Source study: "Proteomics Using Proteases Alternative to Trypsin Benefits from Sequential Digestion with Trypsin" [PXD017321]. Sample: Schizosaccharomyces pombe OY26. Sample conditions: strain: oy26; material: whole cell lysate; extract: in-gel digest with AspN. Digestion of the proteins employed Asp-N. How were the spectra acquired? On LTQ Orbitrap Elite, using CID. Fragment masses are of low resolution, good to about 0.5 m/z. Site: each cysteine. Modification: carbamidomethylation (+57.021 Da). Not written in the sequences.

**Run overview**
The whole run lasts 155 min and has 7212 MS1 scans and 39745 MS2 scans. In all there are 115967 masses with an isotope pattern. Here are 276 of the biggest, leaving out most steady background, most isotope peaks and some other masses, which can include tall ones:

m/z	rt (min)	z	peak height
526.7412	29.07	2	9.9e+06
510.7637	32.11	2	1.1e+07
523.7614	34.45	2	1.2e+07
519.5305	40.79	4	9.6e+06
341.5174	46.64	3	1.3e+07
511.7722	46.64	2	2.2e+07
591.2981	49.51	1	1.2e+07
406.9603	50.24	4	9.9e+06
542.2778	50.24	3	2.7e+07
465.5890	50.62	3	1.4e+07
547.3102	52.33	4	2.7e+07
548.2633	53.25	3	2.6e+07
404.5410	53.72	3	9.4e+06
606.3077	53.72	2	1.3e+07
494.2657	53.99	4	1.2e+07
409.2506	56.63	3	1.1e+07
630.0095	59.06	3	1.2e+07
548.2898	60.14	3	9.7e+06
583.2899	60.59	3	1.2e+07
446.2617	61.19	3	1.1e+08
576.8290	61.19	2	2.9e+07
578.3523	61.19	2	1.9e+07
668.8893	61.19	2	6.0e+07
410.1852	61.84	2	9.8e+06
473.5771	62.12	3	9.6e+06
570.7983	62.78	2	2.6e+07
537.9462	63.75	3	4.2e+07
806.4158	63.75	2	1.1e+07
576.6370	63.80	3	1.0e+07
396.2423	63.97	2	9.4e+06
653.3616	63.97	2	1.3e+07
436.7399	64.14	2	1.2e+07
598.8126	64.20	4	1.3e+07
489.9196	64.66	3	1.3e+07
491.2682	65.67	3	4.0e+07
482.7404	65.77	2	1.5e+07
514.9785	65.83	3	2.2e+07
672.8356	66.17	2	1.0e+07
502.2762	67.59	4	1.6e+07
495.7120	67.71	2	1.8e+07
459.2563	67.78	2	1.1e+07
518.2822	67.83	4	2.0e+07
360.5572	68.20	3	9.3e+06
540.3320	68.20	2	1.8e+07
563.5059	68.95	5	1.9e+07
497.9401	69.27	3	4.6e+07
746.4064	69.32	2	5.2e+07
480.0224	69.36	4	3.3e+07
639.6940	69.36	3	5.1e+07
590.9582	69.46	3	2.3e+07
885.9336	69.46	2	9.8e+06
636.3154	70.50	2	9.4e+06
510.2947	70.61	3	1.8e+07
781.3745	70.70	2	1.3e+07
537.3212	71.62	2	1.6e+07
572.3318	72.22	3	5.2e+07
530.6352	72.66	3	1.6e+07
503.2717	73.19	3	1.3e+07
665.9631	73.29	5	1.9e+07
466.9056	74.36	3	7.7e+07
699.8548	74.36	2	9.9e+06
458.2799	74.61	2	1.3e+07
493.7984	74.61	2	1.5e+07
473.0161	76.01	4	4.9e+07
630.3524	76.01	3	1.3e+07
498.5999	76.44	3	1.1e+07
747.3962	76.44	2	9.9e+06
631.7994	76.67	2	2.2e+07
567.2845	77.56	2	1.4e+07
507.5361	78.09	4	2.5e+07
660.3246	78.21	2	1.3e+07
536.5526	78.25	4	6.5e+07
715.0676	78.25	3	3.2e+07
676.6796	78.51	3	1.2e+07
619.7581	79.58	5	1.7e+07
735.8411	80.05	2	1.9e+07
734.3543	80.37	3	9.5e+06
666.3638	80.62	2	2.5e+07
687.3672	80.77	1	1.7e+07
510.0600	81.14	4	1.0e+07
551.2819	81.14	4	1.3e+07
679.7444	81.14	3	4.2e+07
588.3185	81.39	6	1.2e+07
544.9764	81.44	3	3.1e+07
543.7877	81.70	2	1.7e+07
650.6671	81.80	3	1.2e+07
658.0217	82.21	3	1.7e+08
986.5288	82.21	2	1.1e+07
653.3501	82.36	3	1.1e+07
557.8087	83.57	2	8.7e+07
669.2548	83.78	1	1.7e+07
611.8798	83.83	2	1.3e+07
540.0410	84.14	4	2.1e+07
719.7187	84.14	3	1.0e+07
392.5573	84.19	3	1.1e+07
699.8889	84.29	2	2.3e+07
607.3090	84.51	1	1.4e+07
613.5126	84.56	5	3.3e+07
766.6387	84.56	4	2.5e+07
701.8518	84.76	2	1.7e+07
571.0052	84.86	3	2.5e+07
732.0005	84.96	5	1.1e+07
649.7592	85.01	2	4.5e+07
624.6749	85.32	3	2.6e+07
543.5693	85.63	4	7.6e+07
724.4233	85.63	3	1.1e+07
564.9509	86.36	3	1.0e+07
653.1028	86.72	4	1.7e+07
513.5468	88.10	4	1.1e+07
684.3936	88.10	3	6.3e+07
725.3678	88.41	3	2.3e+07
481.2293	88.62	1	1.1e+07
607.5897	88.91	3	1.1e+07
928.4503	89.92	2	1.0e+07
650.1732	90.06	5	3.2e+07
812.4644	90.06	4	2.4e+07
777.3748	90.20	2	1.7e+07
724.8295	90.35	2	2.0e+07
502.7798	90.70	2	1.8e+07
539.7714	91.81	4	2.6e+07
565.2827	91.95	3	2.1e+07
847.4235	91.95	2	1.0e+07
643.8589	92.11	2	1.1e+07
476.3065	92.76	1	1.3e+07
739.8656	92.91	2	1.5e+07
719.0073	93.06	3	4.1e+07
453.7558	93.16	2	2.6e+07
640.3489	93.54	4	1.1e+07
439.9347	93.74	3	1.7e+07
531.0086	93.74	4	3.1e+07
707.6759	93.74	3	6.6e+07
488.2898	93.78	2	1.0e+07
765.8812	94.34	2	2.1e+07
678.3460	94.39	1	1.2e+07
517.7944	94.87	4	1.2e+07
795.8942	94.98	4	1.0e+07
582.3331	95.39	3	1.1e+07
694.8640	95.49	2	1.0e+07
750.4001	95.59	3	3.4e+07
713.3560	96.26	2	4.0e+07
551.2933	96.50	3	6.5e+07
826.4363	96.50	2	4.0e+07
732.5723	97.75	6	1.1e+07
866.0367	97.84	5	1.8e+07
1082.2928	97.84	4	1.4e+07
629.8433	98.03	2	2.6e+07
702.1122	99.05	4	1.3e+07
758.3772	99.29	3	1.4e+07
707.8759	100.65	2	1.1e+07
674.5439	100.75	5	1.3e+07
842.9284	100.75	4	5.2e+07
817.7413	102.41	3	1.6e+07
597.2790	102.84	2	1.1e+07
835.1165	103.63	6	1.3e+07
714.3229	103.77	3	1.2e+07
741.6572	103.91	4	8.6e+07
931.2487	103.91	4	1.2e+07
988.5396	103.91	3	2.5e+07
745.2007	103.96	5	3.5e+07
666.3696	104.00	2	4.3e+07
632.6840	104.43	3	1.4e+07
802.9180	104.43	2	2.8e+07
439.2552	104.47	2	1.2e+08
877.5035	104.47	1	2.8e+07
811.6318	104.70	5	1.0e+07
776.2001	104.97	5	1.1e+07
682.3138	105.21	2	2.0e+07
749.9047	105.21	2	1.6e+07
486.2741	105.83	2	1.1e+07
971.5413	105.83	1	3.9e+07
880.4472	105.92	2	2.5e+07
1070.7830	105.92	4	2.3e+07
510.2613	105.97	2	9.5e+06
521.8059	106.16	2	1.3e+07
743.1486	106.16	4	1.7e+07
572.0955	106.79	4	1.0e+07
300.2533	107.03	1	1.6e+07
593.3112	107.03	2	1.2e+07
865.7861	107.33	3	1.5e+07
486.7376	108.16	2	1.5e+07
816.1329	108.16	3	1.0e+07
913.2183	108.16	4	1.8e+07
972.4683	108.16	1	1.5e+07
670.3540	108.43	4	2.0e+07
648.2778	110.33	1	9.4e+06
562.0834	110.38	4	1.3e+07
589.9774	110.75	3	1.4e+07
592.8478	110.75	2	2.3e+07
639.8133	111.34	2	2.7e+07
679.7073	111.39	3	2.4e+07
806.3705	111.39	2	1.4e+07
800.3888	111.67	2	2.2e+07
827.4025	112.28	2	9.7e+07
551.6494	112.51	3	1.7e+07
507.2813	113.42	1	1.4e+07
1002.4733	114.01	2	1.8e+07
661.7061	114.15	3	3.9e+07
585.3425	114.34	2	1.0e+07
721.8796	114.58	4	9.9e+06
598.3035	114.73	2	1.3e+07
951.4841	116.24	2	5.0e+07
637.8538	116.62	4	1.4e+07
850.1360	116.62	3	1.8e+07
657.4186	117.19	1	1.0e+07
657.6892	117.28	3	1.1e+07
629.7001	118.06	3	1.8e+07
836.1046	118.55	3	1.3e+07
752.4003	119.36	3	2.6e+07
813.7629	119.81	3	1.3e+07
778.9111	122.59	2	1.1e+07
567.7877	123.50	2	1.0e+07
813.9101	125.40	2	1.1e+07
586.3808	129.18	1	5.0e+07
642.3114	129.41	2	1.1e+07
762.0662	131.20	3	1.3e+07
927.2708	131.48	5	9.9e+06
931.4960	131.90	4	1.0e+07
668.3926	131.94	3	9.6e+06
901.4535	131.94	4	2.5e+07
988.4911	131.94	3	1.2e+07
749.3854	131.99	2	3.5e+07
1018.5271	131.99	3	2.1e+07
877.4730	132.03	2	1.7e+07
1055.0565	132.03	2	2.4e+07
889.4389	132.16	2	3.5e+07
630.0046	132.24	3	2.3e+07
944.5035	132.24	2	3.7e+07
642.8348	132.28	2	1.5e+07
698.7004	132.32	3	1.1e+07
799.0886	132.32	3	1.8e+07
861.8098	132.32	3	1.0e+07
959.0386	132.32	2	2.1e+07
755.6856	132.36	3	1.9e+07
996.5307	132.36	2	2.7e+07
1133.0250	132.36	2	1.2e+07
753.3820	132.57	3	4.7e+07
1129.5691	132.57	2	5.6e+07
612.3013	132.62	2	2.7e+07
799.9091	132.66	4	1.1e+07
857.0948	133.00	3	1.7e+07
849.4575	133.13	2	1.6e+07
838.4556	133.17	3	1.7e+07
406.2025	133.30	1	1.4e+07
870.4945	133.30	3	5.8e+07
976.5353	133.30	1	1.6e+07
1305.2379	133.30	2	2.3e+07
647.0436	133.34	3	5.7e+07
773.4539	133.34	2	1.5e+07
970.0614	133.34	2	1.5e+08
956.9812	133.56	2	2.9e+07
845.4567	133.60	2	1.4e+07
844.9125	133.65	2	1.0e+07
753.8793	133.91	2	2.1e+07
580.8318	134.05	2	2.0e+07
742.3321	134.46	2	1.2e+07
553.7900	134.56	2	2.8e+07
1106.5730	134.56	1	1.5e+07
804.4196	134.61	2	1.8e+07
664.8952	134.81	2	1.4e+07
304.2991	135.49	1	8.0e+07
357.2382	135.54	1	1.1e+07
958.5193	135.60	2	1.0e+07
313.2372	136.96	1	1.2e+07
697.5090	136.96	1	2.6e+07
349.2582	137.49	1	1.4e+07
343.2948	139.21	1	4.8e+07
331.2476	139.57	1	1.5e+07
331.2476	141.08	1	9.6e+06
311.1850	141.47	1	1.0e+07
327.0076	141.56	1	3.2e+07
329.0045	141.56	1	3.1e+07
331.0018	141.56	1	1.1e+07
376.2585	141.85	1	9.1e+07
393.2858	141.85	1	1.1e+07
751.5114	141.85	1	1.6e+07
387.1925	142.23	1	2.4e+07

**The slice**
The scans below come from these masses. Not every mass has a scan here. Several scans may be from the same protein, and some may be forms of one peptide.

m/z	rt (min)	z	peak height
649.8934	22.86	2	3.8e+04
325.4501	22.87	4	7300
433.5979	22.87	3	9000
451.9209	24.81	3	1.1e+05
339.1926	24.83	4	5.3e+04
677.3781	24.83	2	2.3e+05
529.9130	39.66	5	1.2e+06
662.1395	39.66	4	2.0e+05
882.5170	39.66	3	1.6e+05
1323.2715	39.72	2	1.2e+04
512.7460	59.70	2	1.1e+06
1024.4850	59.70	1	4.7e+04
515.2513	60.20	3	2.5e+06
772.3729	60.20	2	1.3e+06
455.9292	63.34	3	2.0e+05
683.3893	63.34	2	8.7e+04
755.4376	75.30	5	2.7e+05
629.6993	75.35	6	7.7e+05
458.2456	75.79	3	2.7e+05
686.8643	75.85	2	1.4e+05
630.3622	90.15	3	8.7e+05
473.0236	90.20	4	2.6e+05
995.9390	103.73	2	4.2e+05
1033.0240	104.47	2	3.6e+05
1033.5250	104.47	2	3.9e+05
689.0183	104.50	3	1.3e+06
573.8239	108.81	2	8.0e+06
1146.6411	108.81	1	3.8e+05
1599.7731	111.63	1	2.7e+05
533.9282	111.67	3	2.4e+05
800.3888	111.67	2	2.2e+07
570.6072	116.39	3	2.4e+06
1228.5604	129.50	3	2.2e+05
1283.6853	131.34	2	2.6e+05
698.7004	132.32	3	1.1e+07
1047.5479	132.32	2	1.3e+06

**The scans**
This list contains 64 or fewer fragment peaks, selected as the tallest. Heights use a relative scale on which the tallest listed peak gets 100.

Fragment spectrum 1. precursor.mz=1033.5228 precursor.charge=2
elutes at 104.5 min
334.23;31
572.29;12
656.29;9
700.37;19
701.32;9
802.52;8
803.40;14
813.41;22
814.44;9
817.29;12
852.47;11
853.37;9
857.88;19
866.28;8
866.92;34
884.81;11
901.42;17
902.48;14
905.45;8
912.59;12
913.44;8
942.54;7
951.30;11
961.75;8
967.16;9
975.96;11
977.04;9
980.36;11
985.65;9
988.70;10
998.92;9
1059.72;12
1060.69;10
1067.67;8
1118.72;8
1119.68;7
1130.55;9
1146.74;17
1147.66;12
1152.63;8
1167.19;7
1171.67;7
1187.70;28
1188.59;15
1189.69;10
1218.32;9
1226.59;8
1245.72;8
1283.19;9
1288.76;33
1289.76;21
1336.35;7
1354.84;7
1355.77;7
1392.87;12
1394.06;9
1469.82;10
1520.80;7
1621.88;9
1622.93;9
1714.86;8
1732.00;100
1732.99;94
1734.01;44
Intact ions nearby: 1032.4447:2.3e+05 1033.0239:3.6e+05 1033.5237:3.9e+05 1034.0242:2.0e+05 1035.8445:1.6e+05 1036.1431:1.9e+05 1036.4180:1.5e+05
Fragment matches:
| m/z | ion |
|---|---|
| 334.23 | y3 |
| 656.29 | b7-NH3 |
| 802.52 | b8-H2O |
| 803.40 | b8-NH3 |
| 817.29 | b15++ |
| 866.92 | b16++ |
| 901.42 | b9-H2O |
| 905.45 | y8 |
| 975.96 | y18++ |
| 1146.74 | y10 |
| 1147.66 | y10 isotope |
| 1245.72 | y11 |
| 1354.84 | b13 |
| 1355.77 | b13 isotope |
| 1392.87 | y12 |
| 1394.06 | y12 isotope |
| 1469.82 | b14 |
| 1520.80 | y14 |
| 1621.88 | y15 |
| 1622.93 | y15 isotope |
| 1714.86 | b16-NH3 |
| 1732.00 | b16 |
| 1732.99 | b16 isotope |
Best candidate: DNTITGAFVIKGHDYVPAF selected as M+1
Reliability: highly likely
Lower-ranked matches: DN[Deamidated]TITGAFVIKGHDYVPAF [less likely]
The 1 Da shift has two readings: isotope or deamidation.
Protein: Elongation factor 1-gamma (tef3, P40921)

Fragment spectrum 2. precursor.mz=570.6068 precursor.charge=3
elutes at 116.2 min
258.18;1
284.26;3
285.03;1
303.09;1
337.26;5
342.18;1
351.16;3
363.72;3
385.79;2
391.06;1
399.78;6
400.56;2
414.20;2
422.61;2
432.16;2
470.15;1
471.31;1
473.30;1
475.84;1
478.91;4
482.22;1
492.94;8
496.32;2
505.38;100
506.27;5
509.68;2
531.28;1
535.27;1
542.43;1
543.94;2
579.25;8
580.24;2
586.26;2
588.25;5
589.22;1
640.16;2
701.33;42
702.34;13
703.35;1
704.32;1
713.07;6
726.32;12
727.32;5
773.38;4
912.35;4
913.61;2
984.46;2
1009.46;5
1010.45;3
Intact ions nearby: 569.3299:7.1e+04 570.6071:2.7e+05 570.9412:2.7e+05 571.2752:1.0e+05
Fragment matches:
| m/z | ion |
|---|---|
| 351.16 | b7++ |
| 363.72 | y5++ |
| 399.78 | b8++ |
| 496.32 | y7-H2O++ |
| 505.38 | y7++ |
| 579.25 | y4 |
| 580.24 | y4 isotope |
| 588.25 | b6 |
| 589.22 | b6 isotope |
| 701.33 | b7 |
| 702.34 | b7 isotope |
| 726.32 | y5 |
| 727.32 | y5 isotope |
| 912.35 | y6 |
| 984.46 | b9 |
| 1009.46 | y7 |
| 1010.45 | y7 isotope |
Best candidate: DTRSGALPWFFEHF
Reliability: almost certain
Lower-ranked matches: none in contention
Protein: Elongation factor 1-gamma (tef3, P40921)

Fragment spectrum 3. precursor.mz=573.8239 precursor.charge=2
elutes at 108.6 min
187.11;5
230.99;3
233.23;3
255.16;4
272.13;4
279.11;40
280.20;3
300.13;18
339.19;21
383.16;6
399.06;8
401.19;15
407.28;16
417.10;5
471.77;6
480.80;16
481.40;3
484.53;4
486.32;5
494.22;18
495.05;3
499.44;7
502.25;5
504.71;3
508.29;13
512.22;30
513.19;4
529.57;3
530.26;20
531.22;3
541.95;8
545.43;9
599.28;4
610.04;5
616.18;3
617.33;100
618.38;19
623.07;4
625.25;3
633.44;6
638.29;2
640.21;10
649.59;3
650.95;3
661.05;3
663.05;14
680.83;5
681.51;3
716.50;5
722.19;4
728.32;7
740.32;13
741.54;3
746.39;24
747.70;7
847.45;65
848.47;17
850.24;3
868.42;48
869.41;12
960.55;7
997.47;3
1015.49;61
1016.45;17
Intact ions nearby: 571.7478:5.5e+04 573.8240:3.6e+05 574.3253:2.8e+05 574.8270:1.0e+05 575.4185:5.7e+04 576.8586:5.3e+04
Fragment matches:
| m/z | ion |
|---|---|
| 187.11 | b2 |
| 272.13 | a3 |
| 279.11 | y2 |
| 300.13 | b3 |
| 383.16 | b4-H2O |
| 401.19 | b4 |
| 407.28 | y3 |
| 480.80 | y8++ |
| 508.29 | b9++ |
| 512.22 | b5-H2O |
| 513.19 | b5-H2O isotope |
| 530.26 | b5 |
| 531.22 | b5 isotope |
| 617.33 | y5 |
| 618.38 | y5 isotope |
| 728.32 | y6-H2O |
| 740.32 | b7 |
| 746.39 | y6 |
| 847.45 | y7 |
| 848.47 | y7 isotope |
| 868.42 | b8 |
| 869.41 | b8 isotope |
| 960.55 | y8 |
| 997.47 | b9-H2O |
| 1015.49 | b9 |
| 1016.45 | b9 isotope |
Best candidate: DAITEPLKFI
Reliability: almost certain
Lower-ranked matches: none in contention
Protein: Elongation factor 1-gamma (tef3, P40921)

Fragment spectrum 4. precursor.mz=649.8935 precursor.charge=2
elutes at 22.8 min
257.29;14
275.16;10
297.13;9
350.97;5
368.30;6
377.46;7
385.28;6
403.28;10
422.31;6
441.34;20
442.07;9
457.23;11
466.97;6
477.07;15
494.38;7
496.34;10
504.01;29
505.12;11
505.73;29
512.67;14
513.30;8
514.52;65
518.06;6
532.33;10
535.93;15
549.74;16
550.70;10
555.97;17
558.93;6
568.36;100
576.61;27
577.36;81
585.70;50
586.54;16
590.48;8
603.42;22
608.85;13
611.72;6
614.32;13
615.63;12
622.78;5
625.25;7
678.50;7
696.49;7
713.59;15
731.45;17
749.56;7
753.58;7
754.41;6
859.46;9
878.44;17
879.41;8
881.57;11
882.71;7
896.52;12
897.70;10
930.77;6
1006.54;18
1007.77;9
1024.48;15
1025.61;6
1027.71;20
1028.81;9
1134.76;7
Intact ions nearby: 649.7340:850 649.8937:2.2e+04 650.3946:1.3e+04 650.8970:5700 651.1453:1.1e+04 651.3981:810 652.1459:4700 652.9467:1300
Fragment matches:
| m/z | ion |
|---|---|
| 257.29 | y2-H2O |
| 275.16 | y2 |
| 385.28 | y3-H2O |
| 403.28 | y3 |
| 422.31 | b5-H2O |
| 514.52 | y9++ |
| 532.33 | y4 |
| 568.36 | b6 |
| 585.70 | y11++ |
| 603.42 | y5 |
| 678.50 | b7-H2O |
| 696.49 | b7 |
| 731.45 | y6 |
| 749.56 | b8-H2O |
| 859.46 | y7 |
| 878.44 | b9-H2O |
| 896.52 | b9 |
| 930.77 | y8 |
| 1006.54 | b10-H2O |
| 1024.48 | b10 |
| 1025.61 | b10 isotope |
| 1027.71 | y9 |
| 1028.81 | y9 isotope |
| 1134.76 | b11-H2O |
Best candidate: EAAPAKKAEKKK
Reliability: almost certain
Lower-ranked matches: none in contention
Protein: Elongation factor 1-gamma (tef3, P40921)

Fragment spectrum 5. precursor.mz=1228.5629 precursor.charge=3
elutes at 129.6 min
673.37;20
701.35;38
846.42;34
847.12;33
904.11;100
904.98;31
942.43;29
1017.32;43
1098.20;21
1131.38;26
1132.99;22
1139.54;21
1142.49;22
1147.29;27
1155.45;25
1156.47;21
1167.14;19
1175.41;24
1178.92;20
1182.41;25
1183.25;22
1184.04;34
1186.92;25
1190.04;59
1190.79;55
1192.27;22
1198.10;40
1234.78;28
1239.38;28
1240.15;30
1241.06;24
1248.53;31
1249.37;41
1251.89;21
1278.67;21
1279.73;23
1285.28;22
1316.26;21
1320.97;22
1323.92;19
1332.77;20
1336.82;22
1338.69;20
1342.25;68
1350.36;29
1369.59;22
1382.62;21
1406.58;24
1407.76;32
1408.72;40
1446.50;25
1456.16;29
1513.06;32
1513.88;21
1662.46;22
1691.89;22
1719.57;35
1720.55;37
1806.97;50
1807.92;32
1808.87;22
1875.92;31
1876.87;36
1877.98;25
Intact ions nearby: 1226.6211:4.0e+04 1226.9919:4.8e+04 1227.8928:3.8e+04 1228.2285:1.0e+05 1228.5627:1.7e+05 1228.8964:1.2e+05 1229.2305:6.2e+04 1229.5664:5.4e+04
Fragment matches:
| m/z | ion |
|---|---|
| 701.35 | b7 |
| 846.42 | b14++ |
| 904.11 | b15++ |
| 1017.32 | b17++ |
| 1155.45 | b19++ |
| 1190.04 | y29+++ or b20-H2O++ |
| 1248.53 | b21++ |
| 1278.67 | b11 |
| 1332.77 | b22-H2O++ |
| 1407.76 | b12 |
| 1446.50 | b24-H2O++ |
| 1513.06 | b25++ |
| 1691.89 | b14 |
| 1719.57 | b28++ |
| 1806.97 | b15 |
| 1807.92 | b15 isotope |
| 1875.92 | y15 |
| 1876.87 | y15 isotope |
Best candidate: DTRSGALPWFFEHFDPENYSVWKVDYSYPE selected as M+2
Reliability: more likely than not
Lower-ranked matches: DTRSGALPWFFEHFDPEN[Deamidated]YSVWKVDYSYPE selected as M+1 [less likely]
The 1 Da shift has two readings: isotope or deamidation.
Protein: Elongation factor 1-gamma (tef3, P40921)

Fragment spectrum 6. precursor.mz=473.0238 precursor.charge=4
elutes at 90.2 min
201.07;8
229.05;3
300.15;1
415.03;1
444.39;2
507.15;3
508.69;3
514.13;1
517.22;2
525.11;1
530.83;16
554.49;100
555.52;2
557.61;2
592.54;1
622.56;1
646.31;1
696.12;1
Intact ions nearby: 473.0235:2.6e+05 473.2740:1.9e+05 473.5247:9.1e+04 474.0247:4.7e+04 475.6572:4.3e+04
Fragment matches:
| m/z | ion |
|---|---|
| 201.07 | a2 |
| 229.05 | b2 |
| 507.15 | y13+++ |
| 530.83 | y14+++ |
| 554.49 | y15+++ |
Best candidate: DLAAKFPLQKMPVFVGK
Reliability: highly likely
Lower-ranked matches: none in contention
Protein: Elongation factor 1-gamma (tef3, P40921)

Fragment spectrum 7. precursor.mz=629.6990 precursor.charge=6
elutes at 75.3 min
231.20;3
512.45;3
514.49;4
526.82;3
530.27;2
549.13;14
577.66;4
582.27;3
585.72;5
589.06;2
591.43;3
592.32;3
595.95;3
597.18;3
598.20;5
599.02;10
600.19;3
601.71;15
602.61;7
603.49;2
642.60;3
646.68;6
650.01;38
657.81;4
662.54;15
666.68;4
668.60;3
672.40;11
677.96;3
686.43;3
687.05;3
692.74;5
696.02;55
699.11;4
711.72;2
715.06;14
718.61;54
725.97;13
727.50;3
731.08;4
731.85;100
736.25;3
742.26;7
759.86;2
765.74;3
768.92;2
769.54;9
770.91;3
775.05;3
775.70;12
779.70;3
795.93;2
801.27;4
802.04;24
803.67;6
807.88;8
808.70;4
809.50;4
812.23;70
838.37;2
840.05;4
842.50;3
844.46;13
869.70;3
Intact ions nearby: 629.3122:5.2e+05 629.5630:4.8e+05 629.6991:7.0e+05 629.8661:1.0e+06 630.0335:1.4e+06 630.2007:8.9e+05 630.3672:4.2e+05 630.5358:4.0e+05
Fragment matches:
| m/z | ion |
|---|---|
| 530.27 | b5 |
| 650.01 | y12++ |
| 731.85 | y20+++ or y6 |
| 769.54 | y21+++ |
| 844.46 | y23+++ |
Best candidate: DAITEPLKFIDQPLPIIKAENKEAAPAKKAEKKK
Reliability: highly likely
Lower-ranked matches: none in contention
Protein: Elongation factor 1-gamma (tef3, P40921)

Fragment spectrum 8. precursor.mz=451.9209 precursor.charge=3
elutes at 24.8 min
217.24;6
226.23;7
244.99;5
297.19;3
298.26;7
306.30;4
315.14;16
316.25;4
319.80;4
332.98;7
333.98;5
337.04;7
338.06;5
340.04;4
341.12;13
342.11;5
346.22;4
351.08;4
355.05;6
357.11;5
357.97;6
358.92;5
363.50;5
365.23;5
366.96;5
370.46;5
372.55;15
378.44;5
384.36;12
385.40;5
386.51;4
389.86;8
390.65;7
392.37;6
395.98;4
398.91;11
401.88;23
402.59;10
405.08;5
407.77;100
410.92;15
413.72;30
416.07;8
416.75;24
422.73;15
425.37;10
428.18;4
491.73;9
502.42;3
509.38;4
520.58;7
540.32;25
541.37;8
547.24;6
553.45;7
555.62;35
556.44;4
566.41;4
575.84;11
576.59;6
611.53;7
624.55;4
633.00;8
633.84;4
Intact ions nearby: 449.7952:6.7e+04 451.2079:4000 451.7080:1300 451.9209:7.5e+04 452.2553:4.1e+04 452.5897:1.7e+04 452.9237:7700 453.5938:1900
Fragment matches:
| m/z | ion |
|---|---|
| 244.99 | b2 |
| 315.14 | y3 |
| 372.55 | b6++ |
| 398.91 | b7-H2O++ |
| 407.77 | b7++ |
| 413.72 | y11+++ |
| 491.73 | y9++ |
| 540.32 | y5 |
| 541.37 | y5 isotope |
| 555.62 | y10++ |
Best candidate: DEKKKNAPKPQA
Reliability: almost certain
Lower-ranked matches: none in contention
Protein: Elongation factor 1-gamma (tef3, P40921)

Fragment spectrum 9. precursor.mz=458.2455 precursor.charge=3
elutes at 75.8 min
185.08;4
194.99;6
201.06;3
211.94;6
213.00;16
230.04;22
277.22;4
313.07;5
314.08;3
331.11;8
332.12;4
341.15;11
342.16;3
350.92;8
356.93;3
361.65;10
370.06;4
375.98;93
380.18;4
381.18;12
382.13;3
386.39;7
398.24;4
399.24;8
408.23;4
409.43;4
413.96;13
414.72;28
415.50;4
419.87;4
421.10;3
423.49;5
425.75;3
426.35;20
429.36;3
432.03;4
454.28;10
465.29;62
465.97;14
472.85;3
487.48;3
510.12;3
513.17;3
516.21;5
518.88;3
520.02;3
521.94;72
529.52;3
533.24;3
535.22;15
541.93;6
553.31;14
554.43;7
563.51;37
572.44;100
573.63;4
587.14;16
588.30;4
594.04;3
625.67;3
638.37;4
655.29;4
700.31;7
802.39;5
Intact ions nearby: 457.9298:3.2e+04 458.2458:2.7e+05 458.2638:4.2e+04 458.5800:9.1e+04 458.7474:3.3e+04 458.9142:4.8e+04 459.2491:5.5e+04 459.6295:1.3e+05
Fragment matches:
| m/z | ion |
|---|---|
| 213.00 | y2 or b2-NH3 |
| 230.04 | b2 |
| 313.07 | b3-H2O |
| 331.11 | b3 |
| 341.15 | y3 |
| 350.92 | y6++ |
| 414.72 | y8++ |
| 454.28 | y4 |
| 465.29 | y9++ |
| 521.94 | y10++ |
| 535.22 | y5-H2O |
| 553.31 | y5 |
| 563.51 | y11-H2O++ |
| 572.44 | y11++ |
| 655.29 | b7-H2O |
| 700.31 | y6 |
| 802.39 | b8-H2O |
Best candidate: DNTITGAFVIKGH
Reliability: almost certain
Lower-ranked matches: none in contention
Protein: Elongation factor 1-gamma (tef3, P40921)

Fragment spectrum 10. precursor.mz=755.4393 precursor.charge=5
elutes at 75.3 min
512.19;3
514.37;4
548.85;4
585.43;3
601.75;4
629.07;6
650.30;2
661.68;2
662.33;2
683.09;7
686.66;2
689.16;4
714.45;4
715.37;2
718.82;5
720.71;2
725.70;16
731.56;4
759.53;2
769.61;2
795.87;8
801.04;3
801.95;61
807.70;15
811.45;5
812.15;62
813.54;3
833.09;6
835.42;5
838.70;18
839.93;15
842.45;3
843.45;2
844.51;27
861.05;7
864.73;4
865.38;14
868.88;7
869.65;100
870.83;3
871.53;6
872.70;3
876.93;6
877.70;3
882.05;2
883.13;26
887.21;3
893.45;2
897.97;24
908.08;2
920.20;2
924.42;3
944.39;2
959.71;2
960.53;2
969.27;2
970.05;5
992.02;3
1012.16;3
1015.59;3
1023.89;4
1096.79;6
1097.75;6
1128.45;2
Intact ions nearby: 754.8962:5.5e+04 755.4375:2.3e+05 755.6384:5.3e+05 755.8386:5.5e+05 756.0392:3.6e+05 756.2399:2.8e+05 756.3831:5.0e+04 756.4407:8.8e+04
Fragment matches:
| m/z | ion |
|---|---|
| 801.95 | y22+++ |
| 844.51 | y23+++ |
| 1015.59 | b9 |
Best candidate: DAITEPLKFIDQPLPIIKAENKEAAPAKKAEKKK
Reliability: highly likely
Lower-ranked matches: none in contention
Protein: Elongation factor 1-gamma (tef3, P40921)

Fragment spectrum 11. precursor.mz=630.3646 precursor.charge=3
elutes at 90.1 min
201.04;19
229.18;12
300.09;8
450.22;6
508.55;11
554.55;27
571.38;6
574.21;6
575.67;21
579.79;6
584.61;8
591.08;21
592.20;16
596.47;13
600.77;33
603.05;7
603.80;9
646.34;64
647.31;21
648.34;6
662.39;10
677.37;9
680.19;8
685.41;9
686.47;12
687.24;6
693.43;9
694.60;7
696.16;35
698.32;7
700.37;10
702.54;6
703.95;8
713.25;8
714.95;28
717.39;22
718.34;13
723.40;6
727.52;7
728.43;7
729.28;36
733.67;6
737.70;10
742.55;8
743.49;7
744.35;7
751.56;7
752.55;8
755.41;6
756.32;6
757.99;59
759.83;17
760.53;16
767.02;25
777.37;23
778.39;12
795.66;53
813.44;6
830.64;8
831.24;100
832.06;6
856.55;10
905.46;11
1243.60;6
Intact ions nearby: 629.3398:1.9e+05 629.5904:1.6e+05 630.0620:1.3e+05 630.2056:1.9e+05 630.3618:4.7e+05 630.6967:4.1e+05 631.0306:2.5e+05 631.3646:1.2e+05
Fragment matches:
| m/z | ion |
|---|---|
| 201.04 | a2 |
| 229.18 | b2 |
| 300.09 | b3 |
| 450.22 | y4 |
| 554.55 | y15+++ |
| 646.34 | y6 or b6 |
| 696.16 | y12++ |
| 759.83 | y13++ |
| 777.37 | y7 |
| 778.39 | y7 isotope |
| 795.66 | y14++ |
| 831.24 | y15++ |
| 856.55 | b8 |
| 905.46 | y8 |
Best candidate: DLAAKFPLQKMPVFVGK
Reliability: almost certain
Lower-ranked matches: none in contention
Protein: Elongation factor 1-gamma (tef3, P40921)

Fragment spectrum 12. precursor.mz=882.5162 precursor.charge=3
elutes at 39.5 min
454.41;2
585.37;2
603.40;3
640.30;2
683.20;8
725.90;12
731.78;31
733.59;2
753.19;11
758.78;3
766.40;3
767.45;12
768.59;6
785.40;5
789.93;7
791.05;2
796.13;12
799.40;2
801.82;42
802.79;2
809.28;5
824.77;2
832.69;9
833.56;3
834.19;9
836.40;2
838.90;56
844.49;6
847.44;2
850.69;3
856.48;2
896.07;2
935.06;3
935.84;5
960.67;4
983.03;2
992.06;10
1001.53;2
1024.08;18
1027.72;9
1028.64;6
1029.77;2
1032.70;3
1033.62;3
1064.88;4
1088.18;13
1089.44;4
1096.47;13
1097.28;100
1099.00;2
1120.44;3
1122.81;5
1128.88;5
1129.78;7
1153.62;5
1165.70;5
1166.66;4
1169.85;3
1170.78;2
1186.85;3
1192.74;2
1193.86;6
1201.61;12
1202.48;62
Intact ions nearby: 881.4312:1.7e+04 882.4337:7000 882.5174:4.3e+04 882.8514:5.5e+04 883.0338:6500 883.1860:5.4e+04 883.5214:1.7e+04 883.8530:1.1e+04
Fragment matches:
| m/z | ion |
|---|---|
| 603.40 | y5 |
| 731.78 | y20+++ or y6 |
| 801.82 | y22+++ |
| 834.19 | b23+++ |
| 935.06 | y17++ |
| 992.06 | y18++ |
| 1027.72 | y9 |
| 1028.64 | y9 isotope |
| 1096.47 | y20++ |
| 1169.85 | y11 |
| 1170.78 | y11 isotope |
| 1201.61 | b11-H2O or y22++ |
Best candidate: DQPLPIIKAENKEAAPAKKAEKKK
Reliability: highly likely
Lower-ranked matches: none in contention
Protein: Elongation factor 1-gamma (tef3, P40921)

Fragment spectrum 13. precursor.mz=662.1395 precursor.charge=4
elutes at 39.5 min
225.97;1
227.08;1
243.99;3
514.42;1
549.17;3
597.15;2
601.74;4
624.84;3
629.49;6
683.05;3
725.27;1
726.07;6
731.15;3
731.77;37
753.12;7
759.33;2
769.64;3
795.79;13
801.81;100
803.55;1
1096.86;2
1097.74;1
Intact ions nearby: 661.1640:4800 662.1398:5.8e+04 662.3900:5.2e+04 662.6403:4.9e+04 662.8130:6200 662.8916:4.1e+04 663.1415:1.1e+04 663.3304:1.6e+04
Fragment matches:
| m/z | ion |
|---|---|
| 243.99 | b2 |
| 731.77 | y20+++ or y6 |
| 795.79 | y22-H2O+++ or y22-NH3+++ |
| 801.81 | y22+++ |
Best candidate: DQPLPIIKAENKEAAPAKKAEKKK
Reliability: about even
Lower-ranked matches: none in contention
Protein: Elongation factor 1-gamma (tef3, P40921), if the peptide is right

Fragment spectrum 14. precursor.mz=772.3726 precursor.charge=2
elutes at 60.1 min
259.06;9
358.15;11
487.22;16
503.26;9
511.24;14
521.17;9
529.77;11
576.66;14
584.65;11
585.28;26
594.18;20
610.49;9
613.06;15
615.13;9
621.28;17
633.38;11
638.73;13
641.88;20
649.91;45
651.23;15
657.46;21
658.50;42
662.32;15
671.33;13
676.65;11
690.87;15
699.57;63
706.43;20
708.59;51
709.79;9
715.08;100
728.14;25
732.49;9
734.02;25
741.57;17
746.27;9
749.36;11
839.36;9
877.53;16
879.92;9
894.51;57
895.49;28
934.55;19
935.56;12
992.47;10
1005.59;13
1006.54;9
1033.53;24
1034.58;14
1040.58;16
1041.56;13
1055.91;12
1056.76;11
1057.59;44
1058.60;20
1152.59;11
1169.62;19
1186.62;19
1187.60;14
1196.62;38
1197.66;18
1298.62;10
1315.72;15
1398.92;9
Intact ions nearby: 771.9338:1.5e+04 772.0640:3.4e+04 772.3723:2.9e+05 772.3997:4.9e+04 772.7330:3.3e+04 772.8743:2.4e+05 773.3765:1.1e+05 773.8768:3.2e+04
Fragment matches:
| m/z | ion |
|---|---|
| 358.15 | b3 |
| 487.22 | b4 |
| 511.24 | y4 |
| 658.50 | y10++ |
| 699.57 | b11++ |
| 715.08 | y11++ |
| 749.36 | y6-NH3 |
| 894.51 | y7 |
| 895.49 | y7 isotope |
| 934.55 | b7 |
| 935.56 | b7 isotope |
| 1005.59 | a8 |
| 1033.53 | b8 |
| 1034.58 | b8 isotope |
| 1040.58 | y8-NH3 |
| 1041.56 | y8-NH3 isotope |
| 1057.59 | y8 |
| 1058.60 | y8 isotope |
| 1169.62 | y9-NH3 |
| 1186.62 | y9 |
| 1187.60 | y9 isotope |
| 1196.62 | b9 |
| 1197.66 | b9 isotope |
| 1298.62 | y10-NH3 |
| 1315.72 | y10 |
Best candidate: DIEEYKRVYSNQ
Reliability: almost certain
Lower-ranked matches: none in contention
Protein: Elongation factor 1-gamma (tef3, P40921)

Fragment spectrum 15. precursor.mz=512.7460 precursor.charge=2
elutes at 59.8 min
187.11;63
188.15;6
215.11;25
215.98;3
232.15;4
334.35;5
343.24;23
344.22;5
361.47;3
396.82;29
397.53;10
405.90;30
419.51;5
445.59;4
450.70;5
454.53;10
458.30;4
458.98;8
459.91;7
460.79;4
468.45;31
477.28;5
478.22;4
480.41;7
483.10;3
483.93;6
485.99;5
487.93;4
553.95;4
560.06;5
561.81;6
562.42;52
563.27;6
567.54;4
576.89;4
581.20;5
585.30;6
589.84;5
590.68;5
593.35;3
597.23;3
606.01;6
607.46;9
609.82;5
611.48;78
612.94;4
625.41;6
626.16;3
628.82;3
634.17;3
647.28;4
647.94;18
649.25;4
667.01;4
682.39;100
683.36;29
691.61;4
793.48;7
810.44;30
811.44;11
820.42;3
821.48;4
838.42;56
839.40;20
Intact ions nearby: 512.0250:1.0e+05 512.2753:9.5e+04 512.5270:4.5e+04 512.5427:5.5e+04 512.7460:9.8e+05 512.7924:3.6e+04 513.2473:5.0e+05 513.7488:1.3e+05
Fragment matches:
| m/z | ion |
|---|---|
| 187.11 | y2 or a2 |
| 215.11 | b2 |
| 334.35 | y3 |
| 343.24 | b3 |
| 405.90 | y7++ |
| 468.45 | b8++ |
| 585.30 | y5 |
| 682.39 | y6 |
| 683.36 | y6 isotope |
| 810.44 | y7 |
| 811.44 | y7 isotope |
| 820.42 | b7-H2O |
| 821.48 | b7-NH3 |
| 838.42 | b7 |
| 839.40 | b7 isotope |
Best candidate: DVQPHNFPA
Reliability: almost certain
Lower-ranked matches: none in contention
Protein: Elongation factor 1-gamma (tef3, P40921)

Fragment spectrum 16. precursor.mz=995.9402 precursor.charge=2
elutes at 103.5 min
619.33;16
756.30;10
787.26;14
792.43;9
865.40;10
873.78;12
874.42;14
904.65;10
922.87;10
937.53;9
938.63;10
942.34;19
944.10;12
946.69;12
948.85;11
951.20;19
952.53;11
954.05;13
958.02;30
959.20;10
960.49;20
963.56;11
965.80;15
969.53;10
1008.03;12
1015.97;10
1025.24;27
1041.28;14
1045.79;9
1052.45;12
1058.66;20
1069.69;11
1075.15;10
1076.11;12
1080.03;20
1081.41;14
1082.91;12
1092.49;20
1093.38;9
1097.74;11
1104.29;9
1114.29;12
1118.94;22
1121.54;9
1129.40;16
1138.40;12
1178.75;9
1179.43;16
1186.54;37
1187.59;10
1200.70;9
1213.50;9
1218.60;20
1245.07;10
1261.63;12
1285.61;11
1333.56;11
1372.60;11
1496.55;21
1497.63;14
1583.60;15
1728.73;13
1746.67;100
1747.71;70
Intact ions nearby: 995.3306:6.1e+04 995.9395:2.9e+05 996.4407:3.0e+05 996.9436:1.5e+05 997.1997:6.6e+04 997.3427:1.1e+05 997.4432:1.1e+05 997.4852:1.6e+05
Fragment matches:
| m/z | ion |
|---|---|
| 619.33 | b5 |
| 787.26 | b7-H2O |
| 938.63 | y15++ |
| 1186.54 | y9 |
| 1187.59 | y9 isotope |
| 1218.60 | b10 |
| 1285.61 | y10 |
| 1333.56 | b11 |
| 1372.60 | y11 |
| 1496.55 | b12 |
| 1497.63 | b12 isotope |
| 1583.60 | b13 |
| 1728.73 | b14-H2O |
| 1746.67 | b14 |
| 1747.71 | b14 isotope |
Best candidate: DPENYSVWKVDYSYPE
Reliability: almost certain
Lower-ranked matches: none in contention
Protein: Elongation factor 1-gamma (tef3, P40921)

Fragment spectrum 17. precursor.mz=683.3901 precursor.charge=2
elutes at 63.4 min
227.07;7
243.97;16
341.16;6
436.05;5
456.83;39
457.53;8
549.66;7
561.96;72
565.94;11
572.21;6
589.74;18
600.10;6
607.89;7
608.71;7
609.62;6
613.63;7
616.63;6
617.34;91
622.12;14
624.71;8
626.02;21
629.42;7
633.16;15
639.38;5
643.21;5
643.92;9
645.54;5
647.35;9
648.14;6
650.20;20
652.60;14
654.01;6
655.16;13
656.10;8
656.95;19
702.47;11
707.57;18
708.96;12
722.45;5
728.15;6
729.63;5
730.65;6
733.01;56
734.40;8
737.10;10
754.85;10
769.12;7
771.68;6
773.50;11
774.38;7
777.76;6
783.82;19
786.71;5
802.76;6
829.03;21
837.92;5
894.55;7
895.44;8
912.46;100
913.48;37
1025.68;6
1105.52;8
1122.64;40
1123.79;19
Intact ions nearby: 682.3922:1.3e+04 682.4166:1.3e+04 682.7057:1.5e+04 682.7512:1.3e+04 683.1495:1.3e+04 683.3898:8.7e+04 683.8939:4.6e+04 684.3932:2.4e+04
Fragment matches:
| m/z | ion |
|---|---|
| 227.07 | b2-NH3 |
| 243.97 | b2 |
| 341.16 | b3 |
| 436.05 | b4-H2O |
| 456.83 | y8++ |
| 561.96 | y10++ |
| 572.21 | y5-NH3 |
| 626.02 | y11++ |
| 647.35 | b6-NH3 |
| 702.47 | y6 |
| 894.55 | y8-H2O |
| 895.44 | y8-NH3 |
| 912.46 | y8 |
| 913.48 | y8 isotope |
| 1025.68 | y9 |
| 1105.52 | b10 |
| 1122.64 | y10 |
| 1123.79 | y10 isotope |
Best candidate: DQPLPIIKAENK
Reliability: almost certain
Lower-ranked matches: none in contention
Protein: Elongation factor 1-gamma (tef3, P40921)

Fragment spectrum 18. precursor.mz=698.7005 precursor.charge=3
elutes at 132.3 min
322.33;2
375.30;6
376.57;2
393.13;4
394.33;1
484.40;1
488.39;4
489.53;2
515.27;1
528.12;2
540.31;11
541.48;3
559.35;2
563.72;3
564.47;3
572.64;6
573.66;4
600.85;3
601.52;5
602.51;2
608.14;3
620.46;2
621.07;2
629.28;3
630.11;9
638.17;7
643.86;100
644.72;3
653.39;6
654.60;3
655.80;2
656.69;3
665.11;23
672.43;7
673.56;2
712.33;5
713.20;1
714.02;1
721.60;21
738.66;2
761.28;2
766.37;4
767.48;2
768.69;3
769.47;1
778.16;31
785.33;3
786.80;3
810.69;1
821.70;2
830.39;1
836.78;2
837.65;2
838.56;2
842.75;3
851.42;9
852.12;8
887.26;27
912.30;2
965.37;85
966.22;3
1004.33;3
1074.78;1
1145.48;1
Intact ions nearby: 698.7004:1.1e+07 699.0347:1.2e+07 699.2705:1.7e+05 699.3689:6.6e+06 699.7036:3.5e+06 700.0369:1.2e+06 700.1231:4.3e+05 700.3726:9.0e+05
Fragment matches:
| m/z | ion |
|---|---|
| 393.13 | y3 |
| 540.31 | y4 |
| 541.48 | y4 isotope |
| 572.64 | b11++ |
| 629.28 | b12++ |
| 643.86 | b18+++ |
| 653.39 | y5 |
| 665.11 | b13++ |
| 721.60 | b14++ |
| 766.37 | y6 |
| 767.48 | y6 isotope |
| 778.16 | b15++ |
| 837.65 | y7 |
| 851.42 | b16++ |
| 887.26 | b17++ |
| 965.37 | b18++ |
Best candidate: DEQAAKEAETAIALIFARF
Reliability: almost certain
Lower-ranked matches: none in contention
Protein: Elongation factor 1-gamma (tef3, P40921)

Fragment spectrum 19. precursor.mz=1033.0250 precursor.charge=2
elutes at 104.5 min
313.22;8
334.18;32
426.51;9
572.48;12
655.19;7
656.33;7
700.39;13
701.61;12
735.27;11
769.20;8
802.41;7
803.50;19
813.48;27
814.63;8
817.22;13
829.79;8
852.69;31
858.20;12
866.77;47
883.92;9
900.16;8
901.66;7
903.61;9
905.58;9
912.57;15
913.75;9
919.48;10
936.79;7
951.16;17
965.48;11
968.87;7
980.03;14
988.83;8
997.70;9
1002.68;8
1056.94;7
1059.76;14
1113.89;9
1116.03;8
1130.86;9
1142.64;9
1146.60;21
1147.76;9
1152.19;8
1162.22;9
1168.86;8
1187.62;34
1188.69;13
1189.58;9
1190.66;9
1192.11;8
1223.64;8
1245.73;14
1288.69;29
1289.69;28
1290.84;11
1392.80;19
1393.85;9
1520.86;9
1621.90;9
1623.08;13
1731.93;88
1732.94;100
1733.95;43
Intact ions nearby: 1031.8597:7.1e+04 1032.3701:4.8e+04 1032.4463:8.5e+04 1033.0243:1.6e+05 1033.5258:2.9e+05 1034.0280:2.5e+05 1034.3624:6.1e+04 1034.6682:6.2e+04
Compared with scan 9, the neutral mass is about 692.32 Da heavier. Moved by the same mass: that scan's y4 to 1146.60 (y10 here), y5 to 1245.73 (y11 here), y6 to 1392.80 (y12 here).
Fragment matches:
| m/z | ion |
|---|---|
| 313.22 | b3-H2O |
| 334.18 | y3 |
| 656.33 | b7-NH3 |
| 802.41 | b8-H2O |
| 803.50 | b8-NH3 |
| 866.77 | b16++ |
| 901.66 | b9-H2O |
| 905.58 | y8 |
| 919.48 | b9 |
| 1142.64 | b11-H2O |
| 1146.60 | y10 |
| 1147.76 | y10 isotope |
| 1245.73 | y11 |
| 1392.80 | y12 |
| 1393.85 | y12 isotope |
| 1520.86 | y14 |
| 1621.90 | y15 |
| 1731.93 | b16 |
| 1732.94 | b16 isotope |
Best candidate: DNTITGAFVIKGHDYVPAF
Reliability: almost certain
Lower-ranked matches: none in contention
Protein: Elongation factor 1-gamma (tef3, P40921)

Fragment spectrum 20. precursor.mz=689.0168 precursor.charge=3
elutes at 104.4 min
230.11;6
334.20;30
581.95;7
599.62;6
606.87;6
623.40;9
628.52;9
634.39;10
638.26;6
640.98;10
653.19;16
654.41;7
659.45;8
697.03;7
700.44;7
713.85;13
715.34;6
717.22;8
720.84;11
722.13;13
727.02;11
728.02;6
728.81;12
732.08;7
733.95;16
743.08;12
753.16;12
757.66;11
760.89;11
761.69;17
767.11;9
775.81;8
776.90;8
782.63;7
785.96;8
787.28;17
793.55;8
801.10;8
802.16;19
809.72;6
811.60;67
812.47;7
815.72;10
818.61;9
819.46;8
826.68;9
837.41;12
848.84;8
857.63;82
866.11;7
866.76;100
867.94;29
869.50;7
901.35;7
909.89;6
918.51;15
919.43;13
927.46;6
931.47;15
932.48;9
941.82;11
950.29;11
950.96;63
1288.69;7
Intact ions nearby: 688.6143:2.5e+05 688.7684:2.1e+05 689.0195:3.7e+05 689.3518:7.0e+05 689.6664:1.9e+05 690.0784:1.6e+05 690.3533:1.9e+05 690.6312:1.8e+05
Relative to scan 9, the neutral mass is about 692.31 Da heavier. Recurring here: scan 9's b2. Moved by the same mass, divided by the ion's charge: scan 9's y6++ to 697.03 (y12++ here), y8++ to 760.89 (y14++ here), y9++ to 811.60 (y15++ here), y11++ to 918.51 (y17++ here).
Fragment matches:
| m/z | ion |
|---|---|
| 230.11 | b2 |
| 334.20 | y3 |
| 623.40 | y11++ |
| 634.39 | b18+++ |
| 697.03 | y12++ |
| 760.89 | y14++ |
| 811.60 | y15++ |
| 857.63 | b16-H2O++ |
| 866.76 | b16++ |
| 901.35 | b9-H2O |
| 918.51 | y17++ |
| 950.96 | b18++ |
Best candidate: DNTITGAFVIKGHDYVPAF
Reliability: almost certain
Lower-ranked matches: none in contention
Protein: Elongation factor 1-gamma (tef3, P40921)

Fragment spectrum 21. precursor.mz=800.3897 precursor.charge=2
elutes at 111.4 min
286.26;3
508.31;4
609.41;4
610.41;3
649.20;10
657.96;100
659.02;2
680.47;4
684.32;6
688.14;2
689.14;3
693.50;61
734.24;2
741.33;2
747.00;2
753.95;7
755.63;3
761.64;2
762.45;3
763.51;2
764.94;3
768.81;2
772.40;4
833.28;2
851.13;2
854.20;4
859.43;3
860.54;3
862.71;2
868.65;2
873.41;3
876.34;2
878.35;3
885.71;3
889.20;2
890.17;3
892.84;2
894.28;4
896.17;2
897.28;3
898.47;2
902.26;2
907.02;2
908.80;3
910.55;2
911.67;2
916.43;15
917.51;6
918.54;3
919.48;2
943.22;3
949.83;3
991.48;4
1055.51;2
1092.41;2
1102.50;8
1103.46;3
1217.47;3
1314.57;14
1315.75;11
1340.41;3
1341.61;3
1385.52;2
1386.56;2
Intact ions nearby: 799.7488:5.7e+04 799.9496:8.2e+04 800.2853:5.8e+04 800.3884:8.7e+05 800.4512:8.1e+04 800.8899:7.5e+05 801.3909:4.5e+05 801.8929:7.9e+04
Fragment matches:
| m/z | ion |
|---|---|
| 286.26 | b3 |
| 508.31 | y4 |
| 649.20 | y11-H2O++ or y11-NH3++ |
| 657.96 | y11++ |
| 684.32 | b6 |
| 693.50 | y12++ |
| 741.33 | b7 |
| 772.40 | y6 |
| 859.43 | y7 |
| 916.43 | y8 |
| 917.51 | y8 isotope |
| 991.48 | b9 |
| 1092.41 | b10 |
| 1102.50 | y9 |
| 1103.46 | y9 isotope |
| 1217.47 | y10 |
| 1314.57 | y11 |
| 1315.75 | y11 isotope |
| 1340.41 | b12 |
Best candidate: DVAPDWGSYTFTKL
Reliability: almost certain
Lower-ranked matches: none in contention
Protein: Elongation factor 1-gamma (tef3, P40921)

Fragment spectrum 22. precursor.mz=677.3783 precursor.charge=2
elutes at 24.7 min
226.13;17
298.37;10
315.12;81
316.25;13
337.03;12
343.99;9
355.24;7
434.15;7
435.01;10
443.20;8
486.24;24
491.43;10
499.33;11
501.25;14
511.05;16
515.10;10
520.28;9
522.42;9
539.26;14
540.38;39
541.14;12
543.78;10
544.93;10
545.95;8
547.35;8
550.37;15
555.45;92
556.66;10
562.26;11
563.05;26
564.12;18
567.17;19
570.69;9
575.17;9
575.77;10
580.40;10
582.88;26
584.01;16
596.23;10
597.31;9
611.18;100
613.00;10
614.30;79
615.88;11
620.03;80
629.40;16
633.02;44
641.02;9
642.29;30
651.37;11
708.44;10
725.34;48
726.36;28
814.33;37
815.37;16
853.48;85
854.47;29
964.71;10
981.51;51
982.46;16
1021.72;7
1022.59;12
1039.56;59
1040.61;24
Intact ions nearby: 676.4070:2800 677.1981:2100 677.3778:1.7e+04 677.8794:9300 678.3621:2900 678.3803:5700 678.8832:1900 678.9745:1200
The same neutral mass as scan 8, in a different charge state and at about the same time. Shared peaks include that scan's y3, y5, y9++ and y10++.
Fragment matches:
| m/z | ion |
|---|---|
| 315.12 | y3 |
| 355.24 | b3-H2O |
| 443.20 | y4 |
| 491.43 | y9++ |
| 501.25 | b4 |
| 540.38 | y5 |
| 555.45 | y10++ |
| 611.18 | y6 |
| 620.03 | y11++ |
| 629.40 | b5 |
| 633.02 | b11++ |
| 725.34 | y7 |
| 814.33 | b7 |
| 815.37 | b7 isotope |
| 853.48 | y8 |
| 854.47 | y8 isotope |
| 981.51 | y9 |
| 982.46 | y9 isotope |
| 1021.72 | b9-H2O |
| 1022.59 | b9-NH3 |
| 1039.56 | b9 |
| 1040.61 | b9 isotope |
Best candidate: DEKKKNAPKPQA
Reliability: almost certain
Lower-ranked matches: none in contention
Protein: Elongation factor 1-gamma (tef3, P40921)

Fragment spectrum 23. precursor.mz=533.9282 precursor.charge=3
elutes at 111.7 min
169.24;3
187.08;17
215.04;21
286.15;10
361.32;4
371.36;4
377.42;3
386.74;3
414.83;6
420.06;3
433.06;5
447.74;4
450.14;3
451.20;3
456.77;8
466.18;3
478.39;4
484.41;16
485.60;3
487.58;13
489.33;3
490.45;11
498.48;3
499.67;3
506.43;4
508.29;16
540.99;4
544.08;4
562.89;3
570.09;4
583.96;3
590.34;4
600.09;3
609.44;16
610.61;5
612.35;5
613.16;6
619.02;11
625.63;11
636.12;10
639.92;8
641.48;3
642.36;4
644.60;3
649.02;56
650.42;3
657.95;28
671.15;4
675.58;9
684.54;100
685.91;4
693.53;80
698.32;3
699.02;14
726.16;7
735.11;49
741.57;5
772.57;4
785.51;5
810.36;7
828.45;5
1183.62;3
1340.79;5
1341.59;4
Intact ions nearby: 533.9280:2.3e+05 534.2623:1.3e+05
Same neutral mass as scan 21, in a different charge state and at about the same time. Shared peaks include scan 21's b3, b12, y4, y6, y11++ and y12++.
Fragment matches:
| m/z | ion |
|---|---|
| 187.08 | a2 |
| 215.04 | b2 |
| 286.15 | b3 |
| 361.32 | y3 |
| 371.36 | b7++ |
| 386.74 | y6++ |
| 414.83 | b8++ |
| 490.45 | y4-H2O |
| 508.29 | y4 |
| 609.44 | y5 or y10++ |
| 649.02 | y11-H2O++ |
| 657.95 | y11++ |
| 684.54 | b6 or y12-H2O++ |
| 693.53 | y12++ |
| 735.11 | b13++ |
| 772.57 | y6 |
| 810.36 | b8-H2O |
| 828.45 | b8 |
| 1340.79 | b12 |
Best candidate: DVAPDWGSYTFTKL
Reliability: almost certain
Lower-ranked matches: none in contention
Protein: Elongation factor 1-gamma (tef3, P40921)

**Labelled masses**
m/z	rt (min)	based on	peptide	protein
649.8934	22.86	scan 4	EAAPAKKAEKKK	tef3
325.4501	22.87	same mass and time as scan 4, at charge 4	EAAPAKKAEKKK	tef3
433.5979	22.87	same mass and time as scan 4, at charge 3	EAAPAKKAEKKK	tef3
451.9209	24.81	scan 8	DEKKKNAPKPQA	tef3
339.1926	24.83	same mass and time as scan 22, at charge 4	DEKKKNAPKPQA	tef3
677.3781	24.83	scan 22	DEKKKNAPKPQA	tef3
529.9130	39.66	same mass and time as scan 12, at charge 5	DQPLPIIKAENKEAAPAKKAEKKK	tef3
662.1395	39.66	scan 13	DQPLPIIKAENKEAAPAKKAEKKK (uncertain)	tef3, if the peptide is right
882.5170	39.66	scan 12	DQPLPIIKAENKEAAPAKKAEKKK	tef3
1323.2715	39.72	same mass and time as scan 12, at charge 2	DQPLPIIKAENKEAAPAKKAEKKK	tef3
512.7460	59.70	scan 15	DVQPHNFPA	tef3
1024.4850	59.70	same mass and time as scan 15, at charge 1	DVQPHNFPA	tef3
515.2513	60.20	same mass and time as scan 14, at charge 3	DIEEYKRVYSNQ	tef3
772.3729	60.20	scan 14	DIEEYKRVYSNQ	tef3
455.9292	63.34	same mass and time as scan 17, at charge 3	DQPLPIIKAENK	tef3
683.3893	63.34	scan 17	DQPLPIIKAENK	tef3
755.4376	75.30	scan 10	DAITEPLKFIDQPLPIIKAENKEAAPAKKAEKKK	tef3
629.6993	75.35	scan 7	DAITEPLKFIDQPLPIIKAENKEAAPAKKAEKKK	tef3
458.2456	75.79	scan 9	DNTITGAFVIKGH	tef3
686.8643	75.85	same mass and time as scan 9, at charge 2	DNTITGAFVIKGH	tef3
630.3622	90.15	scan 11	DLAAKFPLQKMPVFVGK	tef3
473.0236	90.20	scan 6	DLAAKFPLQKMPVFVGK	tef3
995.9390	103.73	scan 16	DPENYSVWKVDYSYPE	tef3
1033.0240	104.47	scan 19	DNTITGAFVIKGHDYVPAF	tef3
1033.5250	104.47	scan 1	DNTITGAFVIKGHDYVPAF selected as M+1	tef3
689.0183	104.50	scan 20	DNTITGAFVIKGHDYVPAF	tef3
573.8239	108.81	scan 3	DAITEPLKFI	tef3
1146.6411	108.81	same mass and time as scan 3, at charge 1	DAITEPLKFI	tef3
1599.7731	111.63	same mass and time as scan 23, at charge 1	DVAPDWGSYTFTKL	tef3
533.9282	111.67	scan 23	DVAPDWGSYTFTKL	tef3
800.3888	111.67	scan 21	DVAPDWGSYTFTKL	tef3
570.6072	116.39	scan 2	DTRSGALPWFFEHF	tef3
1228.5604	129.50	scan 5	DTRSGALPWFFEHFDPENYSVWKVDYSYPE selected as M+2 (uncertain)	tef3
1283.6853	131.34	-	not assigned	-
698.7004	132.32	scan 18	DEQAAKEAETAIALIFARF	tef3
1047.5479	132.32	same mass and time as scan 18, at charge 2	DEQAAKEAETAIALIFARF	tef3

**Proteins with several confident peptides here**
- Scans 1, 2, 3, 4, 5, 6, 7, 8, 9, 10, 11, 12, 14, 15, 16, 17, 18, 19, 20, 21, 22 and 23: 16 peptides of Elongation factor 1-gamma (tef3, P40921). These scans cover residues 33-58, 122-140, 199-244, 264-305 and 344-376 of its 409 residues. Scan 13 may belong here too.